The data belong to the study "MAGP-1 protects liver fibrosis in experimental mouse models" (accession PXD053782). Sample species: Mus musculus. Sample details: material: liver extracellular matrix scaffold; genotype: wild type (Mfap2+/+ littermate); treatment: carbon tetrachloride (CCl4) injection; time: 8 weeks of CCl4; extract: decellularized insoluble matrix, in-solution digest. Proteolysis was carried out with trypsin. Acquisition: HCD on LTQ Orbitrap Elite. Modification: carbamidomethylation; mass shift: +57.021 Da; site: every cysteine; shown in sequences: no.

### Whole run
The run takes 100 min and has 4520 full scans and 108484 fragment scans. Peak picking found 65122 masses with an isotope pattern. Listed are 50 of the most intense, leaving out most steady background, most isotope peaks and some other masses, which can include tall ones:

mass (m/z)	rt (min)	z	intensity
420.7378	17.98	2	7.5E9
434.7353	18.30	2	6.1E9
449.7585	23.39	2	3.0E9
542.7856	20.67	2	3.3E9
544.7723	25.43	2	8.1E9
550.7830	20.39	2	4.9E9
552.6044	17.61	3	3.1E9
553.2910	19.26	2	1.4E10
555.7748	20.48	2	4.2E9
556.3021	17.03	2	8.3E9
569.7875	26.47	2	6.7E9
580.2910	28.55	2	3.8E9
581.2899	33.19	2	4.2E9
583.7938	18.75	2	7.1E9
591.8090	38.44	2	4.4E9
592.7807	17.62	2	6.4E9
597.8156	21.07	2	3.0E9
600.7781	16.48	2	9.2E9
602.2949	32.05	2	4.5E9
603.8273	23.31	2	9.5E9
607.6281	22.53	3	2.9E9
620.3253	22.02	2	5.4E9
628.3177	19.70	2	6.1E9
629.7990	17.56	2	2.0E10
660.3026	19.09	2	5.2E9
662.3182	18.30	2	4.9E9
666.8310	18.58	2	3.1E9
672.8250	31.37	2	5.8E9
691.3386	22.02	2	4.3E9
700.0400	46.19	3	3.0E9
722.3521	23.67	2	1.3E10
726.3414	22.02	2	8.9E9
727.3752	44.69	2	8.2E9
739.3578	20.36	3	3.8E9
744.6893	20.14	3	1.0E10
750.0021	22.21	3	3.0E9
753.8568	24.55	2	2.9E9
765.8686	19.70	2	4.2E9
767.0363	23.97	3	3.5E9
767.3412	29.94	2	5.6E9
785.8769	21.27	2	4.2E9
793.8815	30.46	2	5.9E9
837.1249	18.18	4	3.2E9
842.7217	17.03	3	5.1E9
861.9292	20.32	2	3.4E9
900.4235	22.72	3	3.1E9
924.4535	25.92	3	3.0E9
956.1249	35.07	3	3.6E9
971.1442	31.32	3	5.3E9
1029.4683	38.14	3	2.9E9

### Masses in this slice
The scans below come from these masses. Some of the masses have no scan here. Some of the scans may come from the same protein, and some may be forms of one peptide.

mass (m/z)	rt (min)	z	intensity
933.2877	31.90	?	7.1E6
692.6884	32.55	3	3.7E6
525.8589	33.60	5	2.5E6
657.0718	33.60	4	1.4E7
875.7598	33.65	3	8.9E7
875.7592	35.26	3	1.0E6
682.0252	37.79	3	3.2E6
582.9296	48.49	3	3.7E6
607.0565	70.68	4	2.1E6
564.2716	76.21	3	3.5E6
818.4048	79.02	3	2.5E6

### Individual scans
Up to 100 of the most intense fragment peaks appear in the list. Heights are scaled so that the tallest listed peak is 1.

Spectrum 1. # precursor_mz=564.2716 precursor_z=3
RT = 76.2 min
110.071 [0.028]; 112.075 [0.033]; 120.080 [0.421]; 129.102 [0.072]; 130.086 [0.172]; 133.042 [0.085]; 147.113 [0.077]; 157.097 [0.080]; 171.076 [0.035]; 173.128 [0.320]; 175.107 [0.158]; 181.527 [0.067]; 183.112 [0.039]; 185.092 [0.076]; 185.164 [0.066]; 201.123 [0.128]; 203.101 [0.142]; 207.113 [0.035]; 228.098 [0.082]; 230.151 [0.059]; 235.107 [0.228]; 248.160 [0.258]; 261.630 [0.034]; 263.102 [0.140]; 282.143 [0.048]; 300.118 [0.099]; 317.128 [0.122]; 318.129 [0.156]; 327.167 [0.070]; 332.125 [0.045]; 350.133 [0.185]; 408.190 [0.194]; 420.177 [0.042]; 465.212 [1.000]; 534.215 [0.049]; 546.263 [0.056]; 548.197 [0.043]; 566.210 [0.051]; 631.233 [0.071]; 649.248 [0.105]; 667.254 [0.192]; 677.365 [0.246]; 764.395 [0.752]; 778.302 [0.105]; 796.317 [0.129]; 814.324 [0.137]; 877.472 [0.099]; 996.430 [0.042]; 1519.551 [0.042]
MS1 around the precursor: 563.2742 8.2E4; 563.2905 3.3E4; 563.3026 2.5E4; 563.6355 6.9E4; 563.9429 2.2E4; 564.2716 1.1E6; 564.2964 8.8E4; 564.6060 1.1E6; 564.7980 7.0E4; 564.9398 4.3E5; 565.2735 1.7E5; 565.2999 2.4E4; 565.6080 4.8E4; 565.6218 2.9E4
Fragment ions: {"147.113": "y1", "248.160": "y2", "408.190": "y3", "465.212": "y4", "677.365": "y6", "764.395": "y7", "877.472": "y8", "203.101": "b2", "318.129": "b3", "667.254": "b6", "814.324": "b7", "129.102": "y1-H2O", "130.086": "y1-NH3", "230.151": "y2-H2O", "546.263": "y5-H2O", "185.092": "b2-H2O", "300.118": "b3-H2O", "534.215": "b5-H2O", "649.248": "b6-H2O", "796.317": "b7-H2O", "996.430": "b9-H2O", "175.107": "a2", "157.097": "int. VG", "173.128": "int. LS-CO", "183.112": "int. LS-H2O", "201.123": "int. LS", "207.113": "int. FS-CO", "235.107": "int. FS", "263.102": "int. DF", "317.128": "int. VGC", "332.125": "int. DFS-H2O", "350.133": "int. DFS", "120.080": "imm F", "133.042": "imm C(cam)"}
Interpretation: TTDFSDFLSIVGCTK
Estimated confidence: firm
Alternative assignments: nothing close

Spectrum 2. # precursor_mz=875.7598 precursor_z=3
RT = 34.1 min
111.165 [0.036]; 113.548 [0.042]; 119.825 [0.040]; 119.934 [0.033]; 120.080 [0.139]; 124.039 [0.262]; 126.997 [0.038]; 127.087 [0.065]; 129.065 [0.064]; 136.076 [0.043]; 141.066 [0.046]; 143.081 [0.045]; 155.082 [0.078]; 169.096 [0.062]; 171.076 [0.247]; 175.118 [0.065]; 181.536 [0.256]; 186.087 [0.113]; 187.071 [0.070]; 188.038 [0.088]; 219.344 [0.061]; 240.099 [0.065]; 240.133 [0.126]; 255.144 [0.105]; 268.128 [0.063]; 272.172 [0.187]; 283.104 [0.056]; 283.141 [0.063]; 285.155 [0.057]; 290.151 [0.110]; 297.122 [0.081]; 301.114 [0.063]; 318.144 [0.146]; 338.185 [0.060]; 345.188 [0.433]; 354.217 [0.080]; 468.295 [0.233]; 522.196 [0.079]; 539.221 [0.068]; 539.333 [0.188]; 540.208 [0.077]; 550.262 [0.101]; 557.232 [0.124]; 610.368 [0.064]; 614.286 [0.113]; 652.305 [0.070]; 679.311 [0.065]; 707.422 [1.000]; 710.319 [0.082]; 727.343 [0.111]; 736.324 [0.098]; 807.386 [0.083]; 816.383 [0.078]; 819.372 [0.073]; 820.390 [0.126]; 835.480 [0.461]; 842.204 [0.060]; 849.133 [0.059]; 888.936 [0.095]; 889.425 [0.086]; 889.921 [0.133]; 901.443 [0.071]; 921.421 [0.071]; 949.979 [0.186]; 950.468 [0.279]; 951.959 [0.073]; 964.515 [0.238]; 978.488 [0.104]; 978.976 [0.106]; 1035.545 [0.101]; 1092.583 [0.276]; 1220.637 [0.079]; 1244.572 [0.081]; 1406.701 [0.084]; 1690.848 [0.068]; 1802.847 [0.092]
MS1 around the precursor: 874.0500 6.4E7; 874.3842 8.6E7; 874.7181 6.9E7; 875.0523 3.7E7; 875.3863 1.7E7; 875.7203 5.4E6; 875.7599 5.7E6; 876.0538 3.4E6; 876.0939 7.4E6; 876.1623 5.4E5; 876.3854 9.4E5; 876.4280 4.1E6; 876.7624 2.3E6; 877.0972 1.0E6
Fragment ions: {"175.118": "y1", "272.172": "y2", "468.295": "y4", "539.333": "y5", "610.368": "y6", "707.422": "y7", "354.217": "y7(2+)", "835.480": "y9", "964.515": "y10", "1035.545": "y11", "1092.583": "y12", "1220.637": "y13", "1406.701": "y15", "901.443": "y19(2+)", "949.979": "y20(2+)", "978.488": "y21(2+)", "301.114": "b3", "557.232": "b6", "727.343": "b8", "255.144": "y2-NH3", "283.104": "b3-H2O", "539.221": "b6-H2O", "540.208": "b6-NH3", "652.305": "b7-H2O", "710.319": "b8-NH3", "127.087": "int. GP-CO", "129.065": "int. GA", "143.081": "int. AA", "155.082": "int. GP", "169.096": "int. AP", "171.076": "int. P[Oxidation]G", "186.087": "int. GQ", "187.071": "int. GE", "240.133": "int. APA", "268.128": "int. GPP[Oxidation]", "283.141": "int. GPQ", "550.262": "int. PP[Oxidation]GPQG"}
Interpretation: DGQQGAIGPP[Oxidation]GPQGEQGAEGAPAAPVPR
Estimated confidence: fair
Alternative assignments: nothing close

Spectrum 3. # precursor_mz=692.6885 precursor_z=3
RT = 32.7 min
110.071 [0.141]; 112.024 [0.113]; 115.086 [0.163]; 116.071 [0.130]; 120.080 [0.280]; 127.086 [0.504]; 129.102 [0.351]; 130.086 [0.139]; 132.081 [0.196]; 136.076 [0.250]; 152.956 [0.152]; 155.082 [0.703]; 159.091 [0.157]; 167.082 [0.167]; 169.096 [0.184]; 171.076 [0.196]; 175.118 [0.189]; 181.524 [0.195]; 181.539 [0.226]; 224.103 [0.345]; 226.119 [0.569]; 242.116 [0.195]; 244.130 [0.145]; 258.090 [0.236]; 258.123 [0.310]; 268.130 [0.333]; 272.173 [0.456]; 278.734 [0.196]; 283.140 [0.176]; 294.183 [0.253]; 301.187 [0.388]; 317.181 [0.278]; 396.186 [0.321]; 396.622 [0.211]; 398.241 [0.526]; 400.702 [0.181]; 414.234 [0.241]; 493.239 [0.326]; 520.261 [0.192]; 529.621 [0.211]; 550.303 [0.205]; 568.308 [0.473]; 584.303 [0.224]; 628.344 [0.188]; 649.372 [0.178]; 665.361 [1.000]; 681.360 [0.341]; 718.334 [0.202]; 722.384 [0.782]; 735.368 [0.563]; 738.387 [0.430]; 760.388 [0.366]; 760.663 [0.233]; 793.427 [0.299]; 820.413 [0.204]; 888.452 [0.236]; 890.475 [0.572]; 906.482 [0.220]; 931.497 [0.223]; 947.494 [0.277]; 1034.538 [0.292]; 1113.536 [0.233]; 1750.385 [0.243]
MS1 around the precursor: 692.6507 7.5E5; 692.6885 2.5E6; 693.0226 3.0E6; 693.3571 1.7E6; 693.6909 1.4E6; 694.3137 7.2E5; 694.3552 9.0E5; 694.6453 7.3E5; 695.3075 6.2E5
Fragment ions: {"301.187": "y3", "398.241": "y4", "568.308": "y6", "665.361": "y7", "722.384": "y8", "793.427": "y9", "890.475": "y10", "947.494": "y11", "1034.538": "y12", "226.119": "b3", "396.186": "b5", "493.239": "b6", "760.388": "b9", "888.452": "b10", "129.102": "y1-H2O", "130.086": "y1-NH3", "735.368": "y17-NH3(2+)", "268.130": "int. GPP[Oxidation]", "283.140": "int. QGP"}
Interpretation: AGPP[Oxidation]GPPGLQGPSGPAGPP[Oxidation]GPPGK
Estimated confidence: tentative
Alternative assignments: AGPP[Oxidation]GPPGLQGPSGPAGPPGPP[Oxidation]GK, speculative

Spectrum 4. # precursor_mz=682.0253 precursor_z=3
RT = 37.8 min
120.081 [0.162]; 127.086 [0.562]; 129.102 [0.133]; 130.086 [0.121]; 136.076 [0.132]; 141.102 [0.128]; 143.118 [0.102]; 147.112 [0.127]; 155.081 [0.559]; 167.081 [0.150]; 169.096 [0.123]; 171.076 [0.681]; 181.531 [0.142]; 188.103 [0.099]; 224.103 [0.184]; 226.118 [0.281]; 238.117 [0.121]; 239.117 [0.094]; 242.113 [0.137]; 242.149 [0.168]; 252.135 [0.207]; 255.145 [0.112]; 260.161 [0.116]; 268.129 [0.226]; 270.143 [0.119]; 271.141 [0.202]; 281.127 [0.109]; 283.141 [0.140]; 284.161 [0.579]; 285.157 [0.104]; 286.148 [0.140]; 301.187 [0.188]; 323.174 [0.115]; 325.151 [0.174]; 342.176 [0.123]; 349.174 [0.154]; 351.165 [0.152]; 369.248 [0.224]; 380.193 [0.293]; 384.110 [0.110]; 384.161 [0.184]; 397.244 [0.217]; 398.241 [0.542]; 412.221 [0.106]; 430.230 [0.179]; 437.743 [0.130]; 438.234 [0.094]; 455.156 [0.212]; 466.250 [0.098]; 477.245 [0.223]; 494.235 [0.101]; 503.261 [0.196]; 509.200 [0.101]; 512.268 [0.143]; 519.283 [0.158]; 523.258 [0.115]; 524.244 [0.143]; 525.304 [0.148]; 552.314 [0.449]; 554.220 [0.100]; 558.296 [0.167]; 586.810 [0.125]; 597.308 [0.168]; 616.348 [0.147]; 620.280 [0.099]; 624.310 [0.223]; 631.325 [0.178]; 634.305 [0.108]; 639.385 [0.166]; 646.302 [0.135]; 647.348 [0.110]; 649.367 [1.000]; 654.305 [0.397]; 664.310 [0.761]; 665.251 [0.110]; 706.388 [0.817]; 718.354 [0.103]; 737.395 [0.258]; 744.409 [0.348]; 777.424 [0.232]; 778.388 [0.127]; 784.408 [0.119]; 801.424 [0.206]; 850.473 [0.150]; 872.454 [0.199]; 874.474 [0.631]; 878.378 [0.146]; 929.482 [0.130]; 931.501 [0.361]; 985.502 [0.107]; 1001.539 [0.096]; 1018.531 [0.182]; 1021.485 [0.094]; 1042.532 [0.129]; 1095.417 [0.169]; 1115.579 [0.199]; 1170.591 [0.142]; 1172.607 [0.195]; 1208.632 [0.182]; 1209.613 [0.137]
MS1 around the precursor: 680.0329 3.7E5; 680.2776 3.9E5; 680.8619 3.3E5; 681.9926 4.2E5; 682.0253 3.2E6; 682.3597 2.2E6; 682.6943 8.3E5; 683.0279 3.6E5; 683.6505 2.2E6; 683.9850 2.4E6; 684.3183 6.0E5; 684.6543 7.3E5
Fragment ions: {"147.112": "y1", "301.187": "y3", "398.241": "y4", "552.314": "y6", "649.367": "y7", "706.388": "y8", "777.424": "y9", "874.474": "y10", "437.743": "y10(2+)", "931.501": "y11", "466.250": "y11(2+)", "1018.531": "y12", "1115.579": "y13", "558.296": "y13(2+)", "1172.607": "y14", "586.810": "y14(2+)", "784.408": "y18(2+)", "226.118": "b3", "323.174": "b4", "380.193": "b5", "477.245": "b6", "631.325": "b8", "744.409": "b9", "872.454": "b10", "929.482": "b11", "1170.591": "b14", "129.102": "y1-H2O", "130.086": "y1-NH3", "284.161": "y3-NH3", "438.234": "y5-NH3", "224.103": "int. GPS-H2O", "242.113": "int. GPS", "252.135": "int. GPP", "283.141": "int. QGP", "503.261": "int. PPGPPG"}
Interpretation: AGPPGPPGLQGPSGPAGPPGPPGK
Estimated confidence: firm
Alternative assignments: nothing close

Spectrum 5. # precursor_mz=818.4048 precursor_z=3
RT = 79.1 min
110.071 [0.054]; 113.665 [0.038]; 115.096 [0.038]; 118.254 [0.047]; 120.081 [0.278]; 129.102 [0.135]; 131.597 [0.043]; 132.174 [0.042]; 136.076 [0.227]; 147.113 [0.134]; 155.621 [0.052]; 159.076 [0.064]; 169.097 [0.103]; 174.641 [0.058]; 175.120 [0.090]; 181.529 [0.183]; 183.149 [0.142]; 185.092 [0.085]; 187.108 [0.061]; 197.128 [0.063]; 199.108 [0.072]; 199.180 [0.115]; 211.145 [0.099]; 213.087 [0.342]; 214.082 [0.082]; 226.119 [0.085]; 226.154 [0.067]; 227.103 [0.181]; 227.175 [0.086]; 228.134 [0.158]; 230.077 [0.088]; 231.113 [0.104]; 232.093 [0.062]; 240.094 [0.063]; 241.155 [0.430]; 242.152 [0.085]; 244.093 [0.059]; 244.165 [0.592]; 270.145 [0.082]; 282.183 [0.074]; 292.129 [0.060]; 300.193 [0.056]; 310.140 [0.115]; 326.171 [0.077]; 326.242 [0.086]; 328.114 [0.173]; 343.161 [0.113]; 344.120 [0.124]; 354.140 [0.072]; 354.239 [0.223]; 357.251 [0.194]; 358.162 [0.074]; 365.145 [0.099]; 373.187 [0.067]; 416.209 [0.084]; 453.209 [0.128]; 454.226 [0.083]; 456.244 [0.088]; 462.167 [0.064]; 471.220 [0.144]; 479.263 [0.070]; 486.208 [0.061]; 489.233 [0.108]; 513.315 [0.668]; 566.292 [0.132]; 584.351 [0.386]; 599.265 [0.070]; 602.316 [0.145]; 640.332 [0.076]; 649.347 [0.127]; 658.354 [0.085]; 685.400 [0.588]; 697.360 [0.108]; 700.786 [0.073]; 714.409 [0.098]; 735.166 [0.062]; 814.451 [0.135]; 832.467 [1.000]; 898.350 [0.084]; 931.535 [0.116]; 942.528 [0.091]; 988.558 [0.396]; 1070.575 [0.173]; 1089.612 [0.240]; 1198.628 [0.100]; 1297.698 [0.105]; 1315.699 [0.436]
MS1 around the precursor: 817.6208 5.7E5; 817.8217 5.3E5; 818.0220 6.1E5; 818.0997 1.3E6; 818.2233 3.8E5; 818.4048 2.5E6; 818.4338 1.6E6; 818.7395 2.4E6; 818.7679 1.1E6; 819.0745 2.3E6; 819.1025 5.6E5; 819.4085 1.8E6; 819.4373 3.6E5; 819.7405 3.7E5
Fragment ions: {"175.120": "y1", "513.315": "y5", "584.351": "y6", "685.400": "y7", "832.467": "y8", "931.535": "y9", "988.558": "y10", "1089.612": "y11", "1315.699": "y13", "658.354": "y13(2+)", "241.155": "b2", "354.239": "b3", "640.332": "b6", "697.360": "b7", "814.451": "y8-H2O", "1297.698": "y13-H2O", "649.347": "y13-H2O(2+)", "326.242": "a3", "159.076": "int. TG", "169.097": "int. AP", "183.149": "int. PL-CO", "185.092": "int. DP-CO", "199.108": "int. PE-CO", "199.180": "int. LL-CO", "211.145": "int. PL", "213.087": "int. DP", "227.103": "int. PE", "227.175": "int. LL", "228.134": "int. LN", "230.077": "int. ND", "242.152": "int. LAG", "270.145": "int. TAP", "282.183": "int. APL", "343.161": "int. LND", "344.120": "int. NDGG", "456.244": "int. LLND", "120.081": "imm F", "136.076": "imm Y"}
Interpretation: [Formyl]-VLLNDGGYYDPETGVFTAPLAGR
Estimated confidence: good
Alternative assignments: nothing close

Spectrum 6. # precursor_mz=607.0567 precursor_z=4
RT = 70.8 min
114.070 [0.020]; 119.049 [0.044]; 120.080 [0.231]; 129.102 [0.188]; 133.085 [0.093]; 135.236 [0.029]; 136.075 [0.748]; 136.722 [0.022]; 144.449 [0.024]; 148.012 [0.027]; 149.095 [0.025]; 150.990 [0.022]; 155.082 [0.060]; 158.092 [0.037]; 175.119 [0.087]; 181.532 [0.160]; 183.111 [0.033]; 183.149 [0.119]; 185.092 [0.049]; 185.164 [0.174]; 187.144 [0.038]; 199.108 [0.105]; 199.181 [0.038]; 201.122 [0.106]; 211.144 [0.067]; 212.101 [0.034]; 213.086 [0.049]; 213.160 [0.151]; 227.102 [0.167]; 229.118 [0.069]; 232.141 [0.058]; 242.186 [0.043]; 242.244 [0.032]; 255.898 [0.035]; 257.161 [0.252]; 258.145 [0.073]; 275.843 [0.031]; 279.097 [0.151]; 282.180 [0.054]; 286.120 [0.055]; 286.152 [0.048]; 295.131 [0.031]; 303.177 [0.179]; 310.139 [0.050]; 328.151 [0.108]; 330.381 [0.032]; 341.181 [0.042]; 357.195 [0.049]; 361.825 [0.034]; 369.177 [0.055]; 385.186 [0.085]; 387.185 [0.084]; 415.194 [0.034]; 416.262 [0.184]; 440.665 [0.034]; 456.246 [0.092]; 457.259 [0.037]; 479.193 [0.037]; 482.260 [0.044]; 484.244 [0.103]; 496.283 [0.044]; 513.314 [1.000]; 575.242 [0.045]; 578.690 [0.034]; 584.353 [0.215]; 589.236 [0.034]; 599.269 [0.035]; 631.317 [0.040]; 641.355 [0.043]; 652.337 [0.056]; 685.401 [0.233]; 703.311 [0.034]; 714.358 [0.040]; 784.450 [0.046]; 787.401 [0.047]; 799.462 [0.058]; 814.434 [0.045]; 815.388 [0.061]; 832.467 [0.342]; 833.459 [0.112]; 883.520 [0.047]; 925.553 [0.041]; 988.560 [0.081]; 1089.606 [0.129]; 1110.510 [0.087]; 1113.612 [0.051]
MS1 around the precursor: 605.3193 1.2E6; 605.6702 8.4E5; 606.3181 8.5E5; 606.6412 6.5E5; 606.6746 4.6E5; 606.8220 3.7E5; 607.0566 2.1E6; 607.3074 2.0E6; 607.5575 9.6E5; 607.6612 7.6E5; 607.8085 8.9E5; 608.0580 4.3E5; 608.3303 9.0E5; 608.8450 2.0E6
Compared with scan 5, the neutral mass is about 27.99 Da lighter. Recurring here: scan 5's y1, y5, y6, y7, y8, y10 and y11. Moved by the same mass: scan 5's b2 to 213.160.
Fragment ions: {"175.119": "y1", "232.141": "y2", "303.177": "y3", "416.262": "y4", "513.314": "y5", "257.161": "y5(2+)", "584.353": "y6", "685.401": "y7", "832.467": "y8", "988.560": "y10", "1089.606": "y11", "213.160": "b2", "1110.510": "b10", "158.092": "y1-NH3", "286.152": "y3-NH3", "652.337": "b7-NH3", "815.388": "b8-NH3", "185.164": "a2", "183.149": "int. PL-CO", "185.092": "int. DP-CO", "199.108": "int. PE-CO", "211.144": "int. PL", "213.086": "int. DP", "227.102": "int. PE", "258.145": "int. TGV", "279.097": "int. YD", "282.180": "int. APL", "310.139": "int. PET-H2O", "328.151": "int. PET", "387.185": "int. ETGV", "456.246": "int. LLND", "484.244": "int. PETGV", "120.080": "imm F", "136.075": "imm Y"}
Interpretation: VLLNDGGYYDPETGVFTAPLAGR
Estimated confidence: firm
Alternative assignments: nothing close

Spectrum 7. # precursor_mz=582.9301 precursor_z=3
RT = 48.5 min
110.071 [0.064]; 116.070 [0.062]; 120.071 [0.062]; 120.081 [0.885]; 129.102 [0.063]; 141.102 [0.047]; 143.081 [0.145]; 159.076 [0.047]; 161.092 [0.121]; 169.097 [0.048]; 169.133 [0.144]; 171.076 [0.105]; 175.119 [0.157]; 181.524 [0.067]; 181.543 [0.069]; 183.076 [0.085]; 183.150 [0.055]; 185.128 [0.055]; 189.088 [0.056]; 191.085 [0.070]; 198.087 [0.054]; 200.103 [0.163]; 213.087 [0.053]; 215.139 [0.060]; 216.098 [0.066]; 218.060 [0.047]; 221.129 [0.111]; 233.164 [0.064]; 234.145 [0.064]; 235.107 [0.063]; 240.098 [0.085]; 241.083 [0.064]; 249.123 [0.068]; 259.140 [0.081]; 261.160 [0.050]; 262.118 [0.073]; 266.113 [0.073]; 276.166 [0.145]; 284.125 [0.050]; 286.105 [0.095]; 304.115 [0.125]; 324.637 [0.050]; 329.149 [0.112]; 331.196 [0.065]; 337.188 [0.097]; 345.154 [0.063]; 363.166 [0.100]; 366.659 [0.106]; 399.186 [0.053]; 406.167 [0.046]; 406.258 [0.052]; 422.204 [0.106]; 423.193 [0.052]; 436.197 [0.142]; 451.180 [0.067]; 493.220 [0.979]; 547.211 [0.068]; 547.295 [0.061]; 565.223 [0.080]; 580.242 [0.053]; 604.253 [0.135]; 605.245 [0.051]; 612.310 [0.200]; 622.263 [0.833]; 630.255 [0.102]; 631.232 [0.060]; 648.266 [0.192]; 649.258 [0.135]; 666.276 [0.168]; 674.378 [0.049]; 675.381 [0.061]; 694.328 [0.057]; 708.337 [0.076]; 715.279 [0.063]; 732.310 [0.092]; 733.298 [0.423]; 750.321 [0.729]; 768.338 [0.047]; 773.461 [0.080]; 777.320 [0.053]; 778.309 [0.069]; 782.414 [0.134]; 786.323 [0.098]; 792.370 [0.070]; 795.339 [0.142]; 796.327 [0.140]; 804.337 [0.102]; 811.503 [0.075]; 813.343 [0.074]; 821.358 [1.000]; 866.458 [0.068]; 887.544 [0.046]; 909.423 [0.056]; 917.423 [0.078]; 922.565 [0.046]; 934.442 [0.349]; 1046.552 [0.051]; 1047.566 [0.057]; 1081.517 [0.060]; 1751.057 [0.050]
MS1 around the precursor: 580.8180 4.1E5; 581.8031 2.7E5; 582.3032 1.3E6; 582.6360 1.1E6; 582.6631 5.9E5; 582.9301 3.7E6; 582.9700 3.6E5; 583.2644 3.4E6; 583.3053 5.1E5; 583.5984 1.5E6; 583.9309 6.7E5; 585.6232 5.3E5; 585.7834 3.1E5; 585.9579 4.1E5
Fragment ions: {"175.119": "y1", "276.166": "y2", "436.197": "y3", "493.220": "y4", "622.263": "y5", "750.321": "y6", "821.358": "y7", "934.442": "y8", "1081.517": "y9", "189.088": "b2", "304.115": "b3", "451.180": "b4", "565.223": "b5", "666.276": "b6", "813.343": "b7", "259.140": "y2-NH3", "604.253": "y5-H2O", "732.310": "y6-H2O", "733.298": "y6-NH3", "366.659": "y6-H2O(2+)", "804.337": "y7-NH3", "917.423": "y8-NH3", "171.076": "b2-H2O", "286.105": "b3-H2O", "547.211": "b5-H2O", "648.266": "b6-H2O", "795.339": "b7-H2O", "796.327": "b7-NH3", "161.092": "a2", "185.128": "int. LA", "198.087": "int. NT-H2O", "200.103": "int. AQ", "216.098": "int. NT", "218.060": "int. GC", "221.129": "int. TF-CO", "233.164": "int. FL-CO", "249.123": "int. TF", "261.160": "int. FL", "262.118": "int. FN", "329.149": "int. AQE", "345.154": "int. FNT-H2O", "363.166": "int. FNT", "120.081": "imm F"}
Interpretation: TSDFNTFLAQEGCTR
Estimated confidence: firm
Alternative assignments: nothing close

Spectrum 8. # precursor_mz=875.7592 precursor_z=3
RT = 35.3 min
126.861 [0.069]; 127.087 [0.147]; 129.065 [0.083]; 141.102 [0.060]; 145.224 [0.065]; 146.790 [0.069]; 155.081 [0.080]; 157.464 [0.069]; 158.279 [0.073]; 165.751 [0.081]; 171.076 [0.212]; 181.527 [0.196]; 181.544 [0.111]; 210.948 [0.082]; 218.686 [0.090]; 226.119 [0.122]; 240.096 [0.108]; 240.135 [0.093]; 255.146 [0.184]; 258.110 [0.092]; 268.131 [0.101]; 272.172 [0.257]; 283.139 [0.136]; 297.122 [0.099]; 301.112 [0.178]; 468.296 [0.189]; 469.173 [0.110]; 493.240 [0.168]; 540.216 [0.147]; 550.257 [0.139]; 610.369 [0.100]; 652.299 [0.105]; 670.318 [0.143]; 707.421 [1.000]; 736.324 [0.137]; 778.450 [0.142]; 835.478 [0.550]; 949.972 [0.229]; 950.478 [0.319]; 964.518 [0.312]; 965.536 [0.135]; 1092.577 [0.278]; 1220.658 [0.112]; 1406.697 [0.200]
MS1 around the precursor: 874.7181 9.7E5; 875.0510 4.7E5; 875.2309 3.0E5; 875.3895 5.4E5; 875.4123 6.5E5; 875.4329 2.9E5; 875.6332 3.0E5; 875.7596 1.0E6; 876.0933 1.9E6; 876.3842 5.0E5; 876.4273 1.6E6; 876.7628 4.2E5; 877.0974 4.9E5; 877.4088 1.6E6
Fragment ions: {"272.172": "y2", "468.296": "y4", "610.369": "y6", "707.421": "y7", "778.450": "y8", "835.478": "y9", "964.518": "y10", "1092.577": "y12", "1220.658": "y13", "1406.697": "y15", "949.972": "y20(2+)", "301.112": "b3", "670.318": "b7", "255.146": "y2-NH3", "469.173": "b5-NH3", "540.216": "b6-NH3", "652.299": "b7-H2O", "127.087": "int. GP-CO", "129.065": "int. GA", "155.081": "int. GP", "171.076": "int. P[Oxidation]G", "226.119": "int. PQ", "240.096": "int. EQ-H2O", "240.135": "int. APA", "258.110": "int. EQ", "268.131": "int. GPP[Oxidation]", "283.139": "int. GPQ", "493.240": "int. PP[Oxidation]GPQ", "950.478": "y20(2+) isotope"}
Interpretation: DGQQGAIGPP[Oxidation]GPQGEQGAEGAPAAPVPR
Estimated confidence: speculative
Alternative assignments: nothing close

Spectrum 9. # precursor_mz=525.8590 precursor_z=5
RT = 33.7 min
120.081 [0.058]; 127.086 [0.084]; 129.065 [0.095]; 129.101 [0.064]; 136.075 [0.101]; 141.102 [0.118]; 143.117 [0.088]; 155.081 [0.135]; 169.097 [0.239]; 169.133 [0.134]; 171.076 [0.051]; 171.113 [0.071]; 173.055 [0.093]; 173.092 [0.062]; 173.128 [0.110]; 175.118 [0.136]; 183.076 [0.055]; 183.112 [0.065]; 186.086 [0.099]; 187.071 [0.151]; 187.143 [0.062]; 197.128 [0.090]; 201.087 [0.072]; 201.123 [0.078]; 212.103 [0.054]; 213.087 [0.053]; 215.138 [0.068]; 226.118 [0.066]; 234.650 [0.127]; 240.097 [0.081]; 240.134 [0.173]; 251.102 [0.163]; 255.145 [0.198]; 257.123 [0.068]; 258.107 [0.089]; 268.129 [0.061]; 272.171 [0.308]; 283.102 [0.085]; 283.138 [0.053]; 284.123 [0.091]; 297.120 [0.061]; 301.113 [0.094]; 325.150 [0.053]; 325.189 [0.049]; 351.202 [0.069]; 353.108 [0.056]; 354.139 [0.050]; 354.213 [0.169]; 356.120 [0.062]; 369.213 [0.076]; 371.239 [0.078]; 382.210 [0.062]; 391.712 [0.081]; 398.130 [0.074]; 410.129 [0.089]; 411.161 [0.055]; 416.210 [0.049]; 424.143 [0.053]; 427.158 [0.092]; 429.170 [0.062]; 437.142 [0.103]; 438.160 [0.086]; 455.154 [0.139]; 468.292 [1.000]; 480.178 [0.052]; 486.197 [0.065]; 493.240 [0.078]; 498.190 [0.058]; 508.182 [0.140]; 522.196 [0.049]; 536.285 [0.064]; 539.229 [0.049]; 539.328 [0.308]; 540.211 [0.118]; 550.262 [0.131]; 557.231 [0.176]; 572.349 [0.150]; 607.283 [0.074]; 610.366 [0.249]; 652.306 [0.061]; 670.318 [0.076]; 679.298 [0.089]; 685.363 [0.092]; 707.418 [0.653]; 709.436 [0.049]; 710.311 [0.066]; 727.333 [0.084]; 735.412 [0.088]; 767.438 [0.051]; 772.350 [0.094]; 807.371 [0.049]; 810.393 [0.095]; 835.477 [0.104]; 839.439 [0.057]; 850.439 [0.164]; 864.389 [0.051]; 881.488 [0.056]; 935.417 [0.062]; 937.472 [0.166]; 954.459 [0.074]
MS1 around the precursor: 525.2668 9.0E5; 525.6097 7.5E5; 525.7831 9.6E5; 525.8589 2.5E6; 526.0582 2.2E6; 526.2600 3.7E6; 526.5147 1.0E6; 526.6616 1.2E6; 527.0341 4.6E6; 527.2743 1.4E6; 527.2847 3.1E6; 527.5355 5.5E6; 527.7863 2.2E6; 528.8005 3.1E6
Fragment ions: {"175.118": "y1", "272.171": "y2", "371.239": "y3", "468.292": "y4", "234.650": "y4(2+)", "539.328": "y5", "610.366": "y6", "707.418": "y7", "354.213": "y7(2+)", "835.477": "y9", "173.055": "b2", "301.113": "b3", "429.170": "b4", "486.197": "b5", "557.231": "b6", "670.318": "b7", "727.333": "b8", "255.145": "y2-NH3", "283.102": "b3-H2O", "411.161": "b4-H2O", "652.306": "b7-H2O", "710.311": "b8-NH3", "127.086": "int. GP-CO", "129.065": "int. GA", "141.102": "int. AP-CO", "143.117": "int. IG-CO", "155.081": "int. GP", "169.097": "int. AP", "169.133": "int. PV-CO", "171.076": "int. P[Oxidation]G", "171.113": "int. IG", "173.092": "int. AE-CO", "183.076": "int. AE-H2O", "186.086": "int. GQ", "187.071": "int. GE", "197.128": "int. PV", "201.087": "int. AE", "226.118": "int. PQ", "240.097": "int. EQ-H2O", "240.134": "int. APA", "257.123": "int. QQ", "258.107": "int. EQ", "268.129": "int. GPP[Oxidation]", "283.138": "int. GPQ", "325.150": "int. GPP[Oxidation]G", "493.240": "int. PP[Oxidation]GPQ", "550.262": "int. PP[Oxidation]GPQG"}
Interpretation: DGQQGAIGPP[Oxidation]GPQGEQGAEGAPAAPVPR
Estimated confidence: fair
Alternative assignments: nothing close

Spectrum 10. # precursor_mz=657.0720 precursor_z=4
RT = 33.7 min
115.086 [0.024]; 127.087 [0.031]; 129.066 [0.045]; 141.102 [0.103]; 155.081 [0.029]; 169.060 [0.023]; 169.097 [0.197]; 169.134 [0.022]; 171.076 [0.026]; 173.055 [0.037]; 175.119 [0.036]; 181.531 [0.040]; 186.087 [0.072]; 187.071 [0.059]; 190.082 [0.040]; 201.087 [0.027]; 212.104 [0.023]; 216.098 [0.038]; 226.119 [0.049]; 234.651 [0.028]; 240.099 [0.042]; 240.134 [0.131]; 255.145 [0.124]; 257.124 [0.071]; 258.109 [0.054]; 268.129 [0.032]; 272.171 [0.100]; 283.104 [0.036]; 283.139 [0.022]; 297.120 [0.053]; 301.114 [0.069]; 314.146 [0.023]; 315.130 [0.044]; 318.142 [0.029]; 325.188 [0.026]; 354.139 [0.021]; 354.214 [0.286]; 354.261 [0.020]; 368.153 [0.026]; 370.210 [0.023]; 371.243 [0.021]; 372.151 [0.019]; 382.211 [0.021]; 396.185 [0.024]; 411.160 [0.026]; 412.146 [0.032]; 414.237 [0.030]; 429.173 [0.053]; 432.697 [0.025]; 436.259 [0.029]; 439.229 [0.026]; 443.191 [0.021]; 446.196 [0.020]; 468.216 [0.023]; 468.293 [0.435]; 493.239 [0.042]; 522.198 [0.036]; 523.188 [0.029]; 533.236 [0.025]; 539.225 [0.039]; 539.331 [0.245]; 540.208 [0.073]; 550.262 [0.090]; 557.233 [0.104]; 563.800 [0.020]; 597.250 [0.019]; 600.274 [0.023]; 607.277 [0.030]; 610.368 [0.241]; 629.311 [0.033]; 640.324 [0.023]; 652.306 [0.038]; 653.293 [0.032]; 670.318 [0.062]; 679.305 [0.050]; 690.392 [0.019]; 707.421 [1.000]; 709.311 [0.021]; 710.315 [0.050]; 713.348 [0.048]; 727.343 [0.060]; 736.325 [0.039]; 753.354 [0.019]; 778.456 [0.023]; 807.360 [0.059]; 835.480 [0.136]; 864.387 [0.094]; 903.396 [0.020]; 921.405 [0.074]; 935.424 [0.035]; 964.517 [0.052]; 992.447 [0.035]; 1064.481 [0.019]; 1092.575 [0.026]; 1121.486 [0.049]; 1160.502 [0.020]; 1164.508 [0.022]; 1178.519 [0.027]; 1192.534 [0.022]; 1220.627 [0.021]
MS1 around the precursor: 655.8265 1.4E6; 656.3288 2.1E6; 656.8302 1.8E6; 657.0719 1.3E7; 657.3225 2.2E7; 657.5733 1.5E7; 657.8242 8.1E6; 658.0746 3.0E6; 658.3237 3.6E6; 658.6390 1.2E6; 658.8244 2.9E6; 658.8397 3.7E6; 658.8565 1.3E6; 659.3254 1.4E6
Fragment ions: {"175.119": "y1", "272.171": "y2", "371.243": "y3", "468.293": "y4", "234.651": "y4(2+)", "539.331": "y5", "610.368": "y6", "707.421": "y7", "354.214": "y7(2+)", "778.456": "y8", "835.480": "y9", "964.517": "y10", "1092.575": "y12", "1220.627": "y13", "173.055": "b2", "301.114": "b3", "429.173": "b4", "557.233": "b6", "670.318": "b7", "727.343": "b8", "255.145": "y2-NH3", "690.392": "y7-NH3", "283.104": "b3-H2O", "411.160": "b4-H2O", "412.146": "b4-NH3", "539.225": "b6-H2O", "540.208": "b6-NH3", "652.306": "b7-H2O", "653.293": "b7-NH3", "710.315": "b8-NH3", "807.360": "b9-NH3", "127.087": "int. GP-CO", "129.066": "int. GA", "141.102": "int. AP-CO", "155.081": "int. GP", "169.060": "int. GE-H2O", "169.097": "int. AP", "171.076": "int. P[Oxidation]G", "186.087": "int. GQ", "187.071": "int. GE", "201.087": "int. AE", "226.119": "int. PQ", "240.099": "int. EQ-H2O", "240.134": "int. APA", "257.124": "int. QQ", "258.109": "int. EQ", "268.129": "int. GPP[Oxidation]", "283.139": "int. GPQ", "297.120": "int. QGE-H2O", "314.146": "int. GQQ", "315.130": "int. QGE", "370.210": "int. QGAI", "372.151": "int. GEQG", "396.185": "int. P[Oxidation]GPQ", "436.259": "int. PAAPV", "443.191": "int. QGEQ", "493.239": "int. PP[Oxidation]GPQ", "550.262": "int. PP[Oxidation]GPQG"}
Interpretation: DGQQGAIGPP[Oxidation]GPQGEQGAEGAPAAPVPR
Estimated confidence: fair
Alternative assignments: nothing close

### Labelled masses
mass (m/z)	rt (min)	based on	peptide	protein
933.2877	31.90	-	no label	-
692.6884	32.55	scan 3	AGPP[Oxidation]GPPGLQGPSGPAGPP[Oxidation]GPPGK (uncertain)	Emilin1, if the peptide is right
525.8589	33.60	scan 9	DGQQGAIGPP[Oxidation]GPQGEQGAEGAPAAPVPR (uncertain)	Emilin1, if the peptide is right
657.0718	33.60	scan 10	DGQQGAIGPP[Oxidation]GPQGEQGAEGAPAAPVPR (uncertain)	Emilin1, if the peptide is right
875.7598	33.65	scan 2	DGQQGAIGPP[Oxidation]GPQGEQGAEGAPAAPVPR (uncertain)	Emilin1, if the peptide is right
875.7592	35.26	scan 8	DGQQGAIGPP[Oxidation]GPQGEQGAEGAPAAPVPR (only a guess)	Emilin1, if the peptide is right
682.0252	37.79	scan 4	AGPPGPPGLQGPSGPAGPPGPPGK	Emilin1
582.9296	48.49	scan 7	TSDFNTFLAQEGCTR	Chordc1
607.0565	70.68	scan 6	VLLNDGGYYDPETGVFTAPLAGR	Emilin1
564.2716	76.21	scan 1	TTDFSDFLSIVGCTK	Chordc1
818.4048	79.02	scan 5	[Formyl]-VLLNDGGYYDPETGVFTAPLAGR	Emilin1

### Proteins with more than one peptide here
- Scans 1 and 7: 2 peptides of Cysteine and histidine-rich domain-containing protein 1 (Chordc1, Q9D1P4). These scans cover residues 47-61 and 199-213 of its 331 residues.
- Scans 4, 5 and 6: 2 peptides of EMILIN-1 (Emilin1, Q99K41). These scans cover residues 820-843 and 893-915 of its 1017 residues. Scans 2, 3, 8, 9 and 10 may belong here too.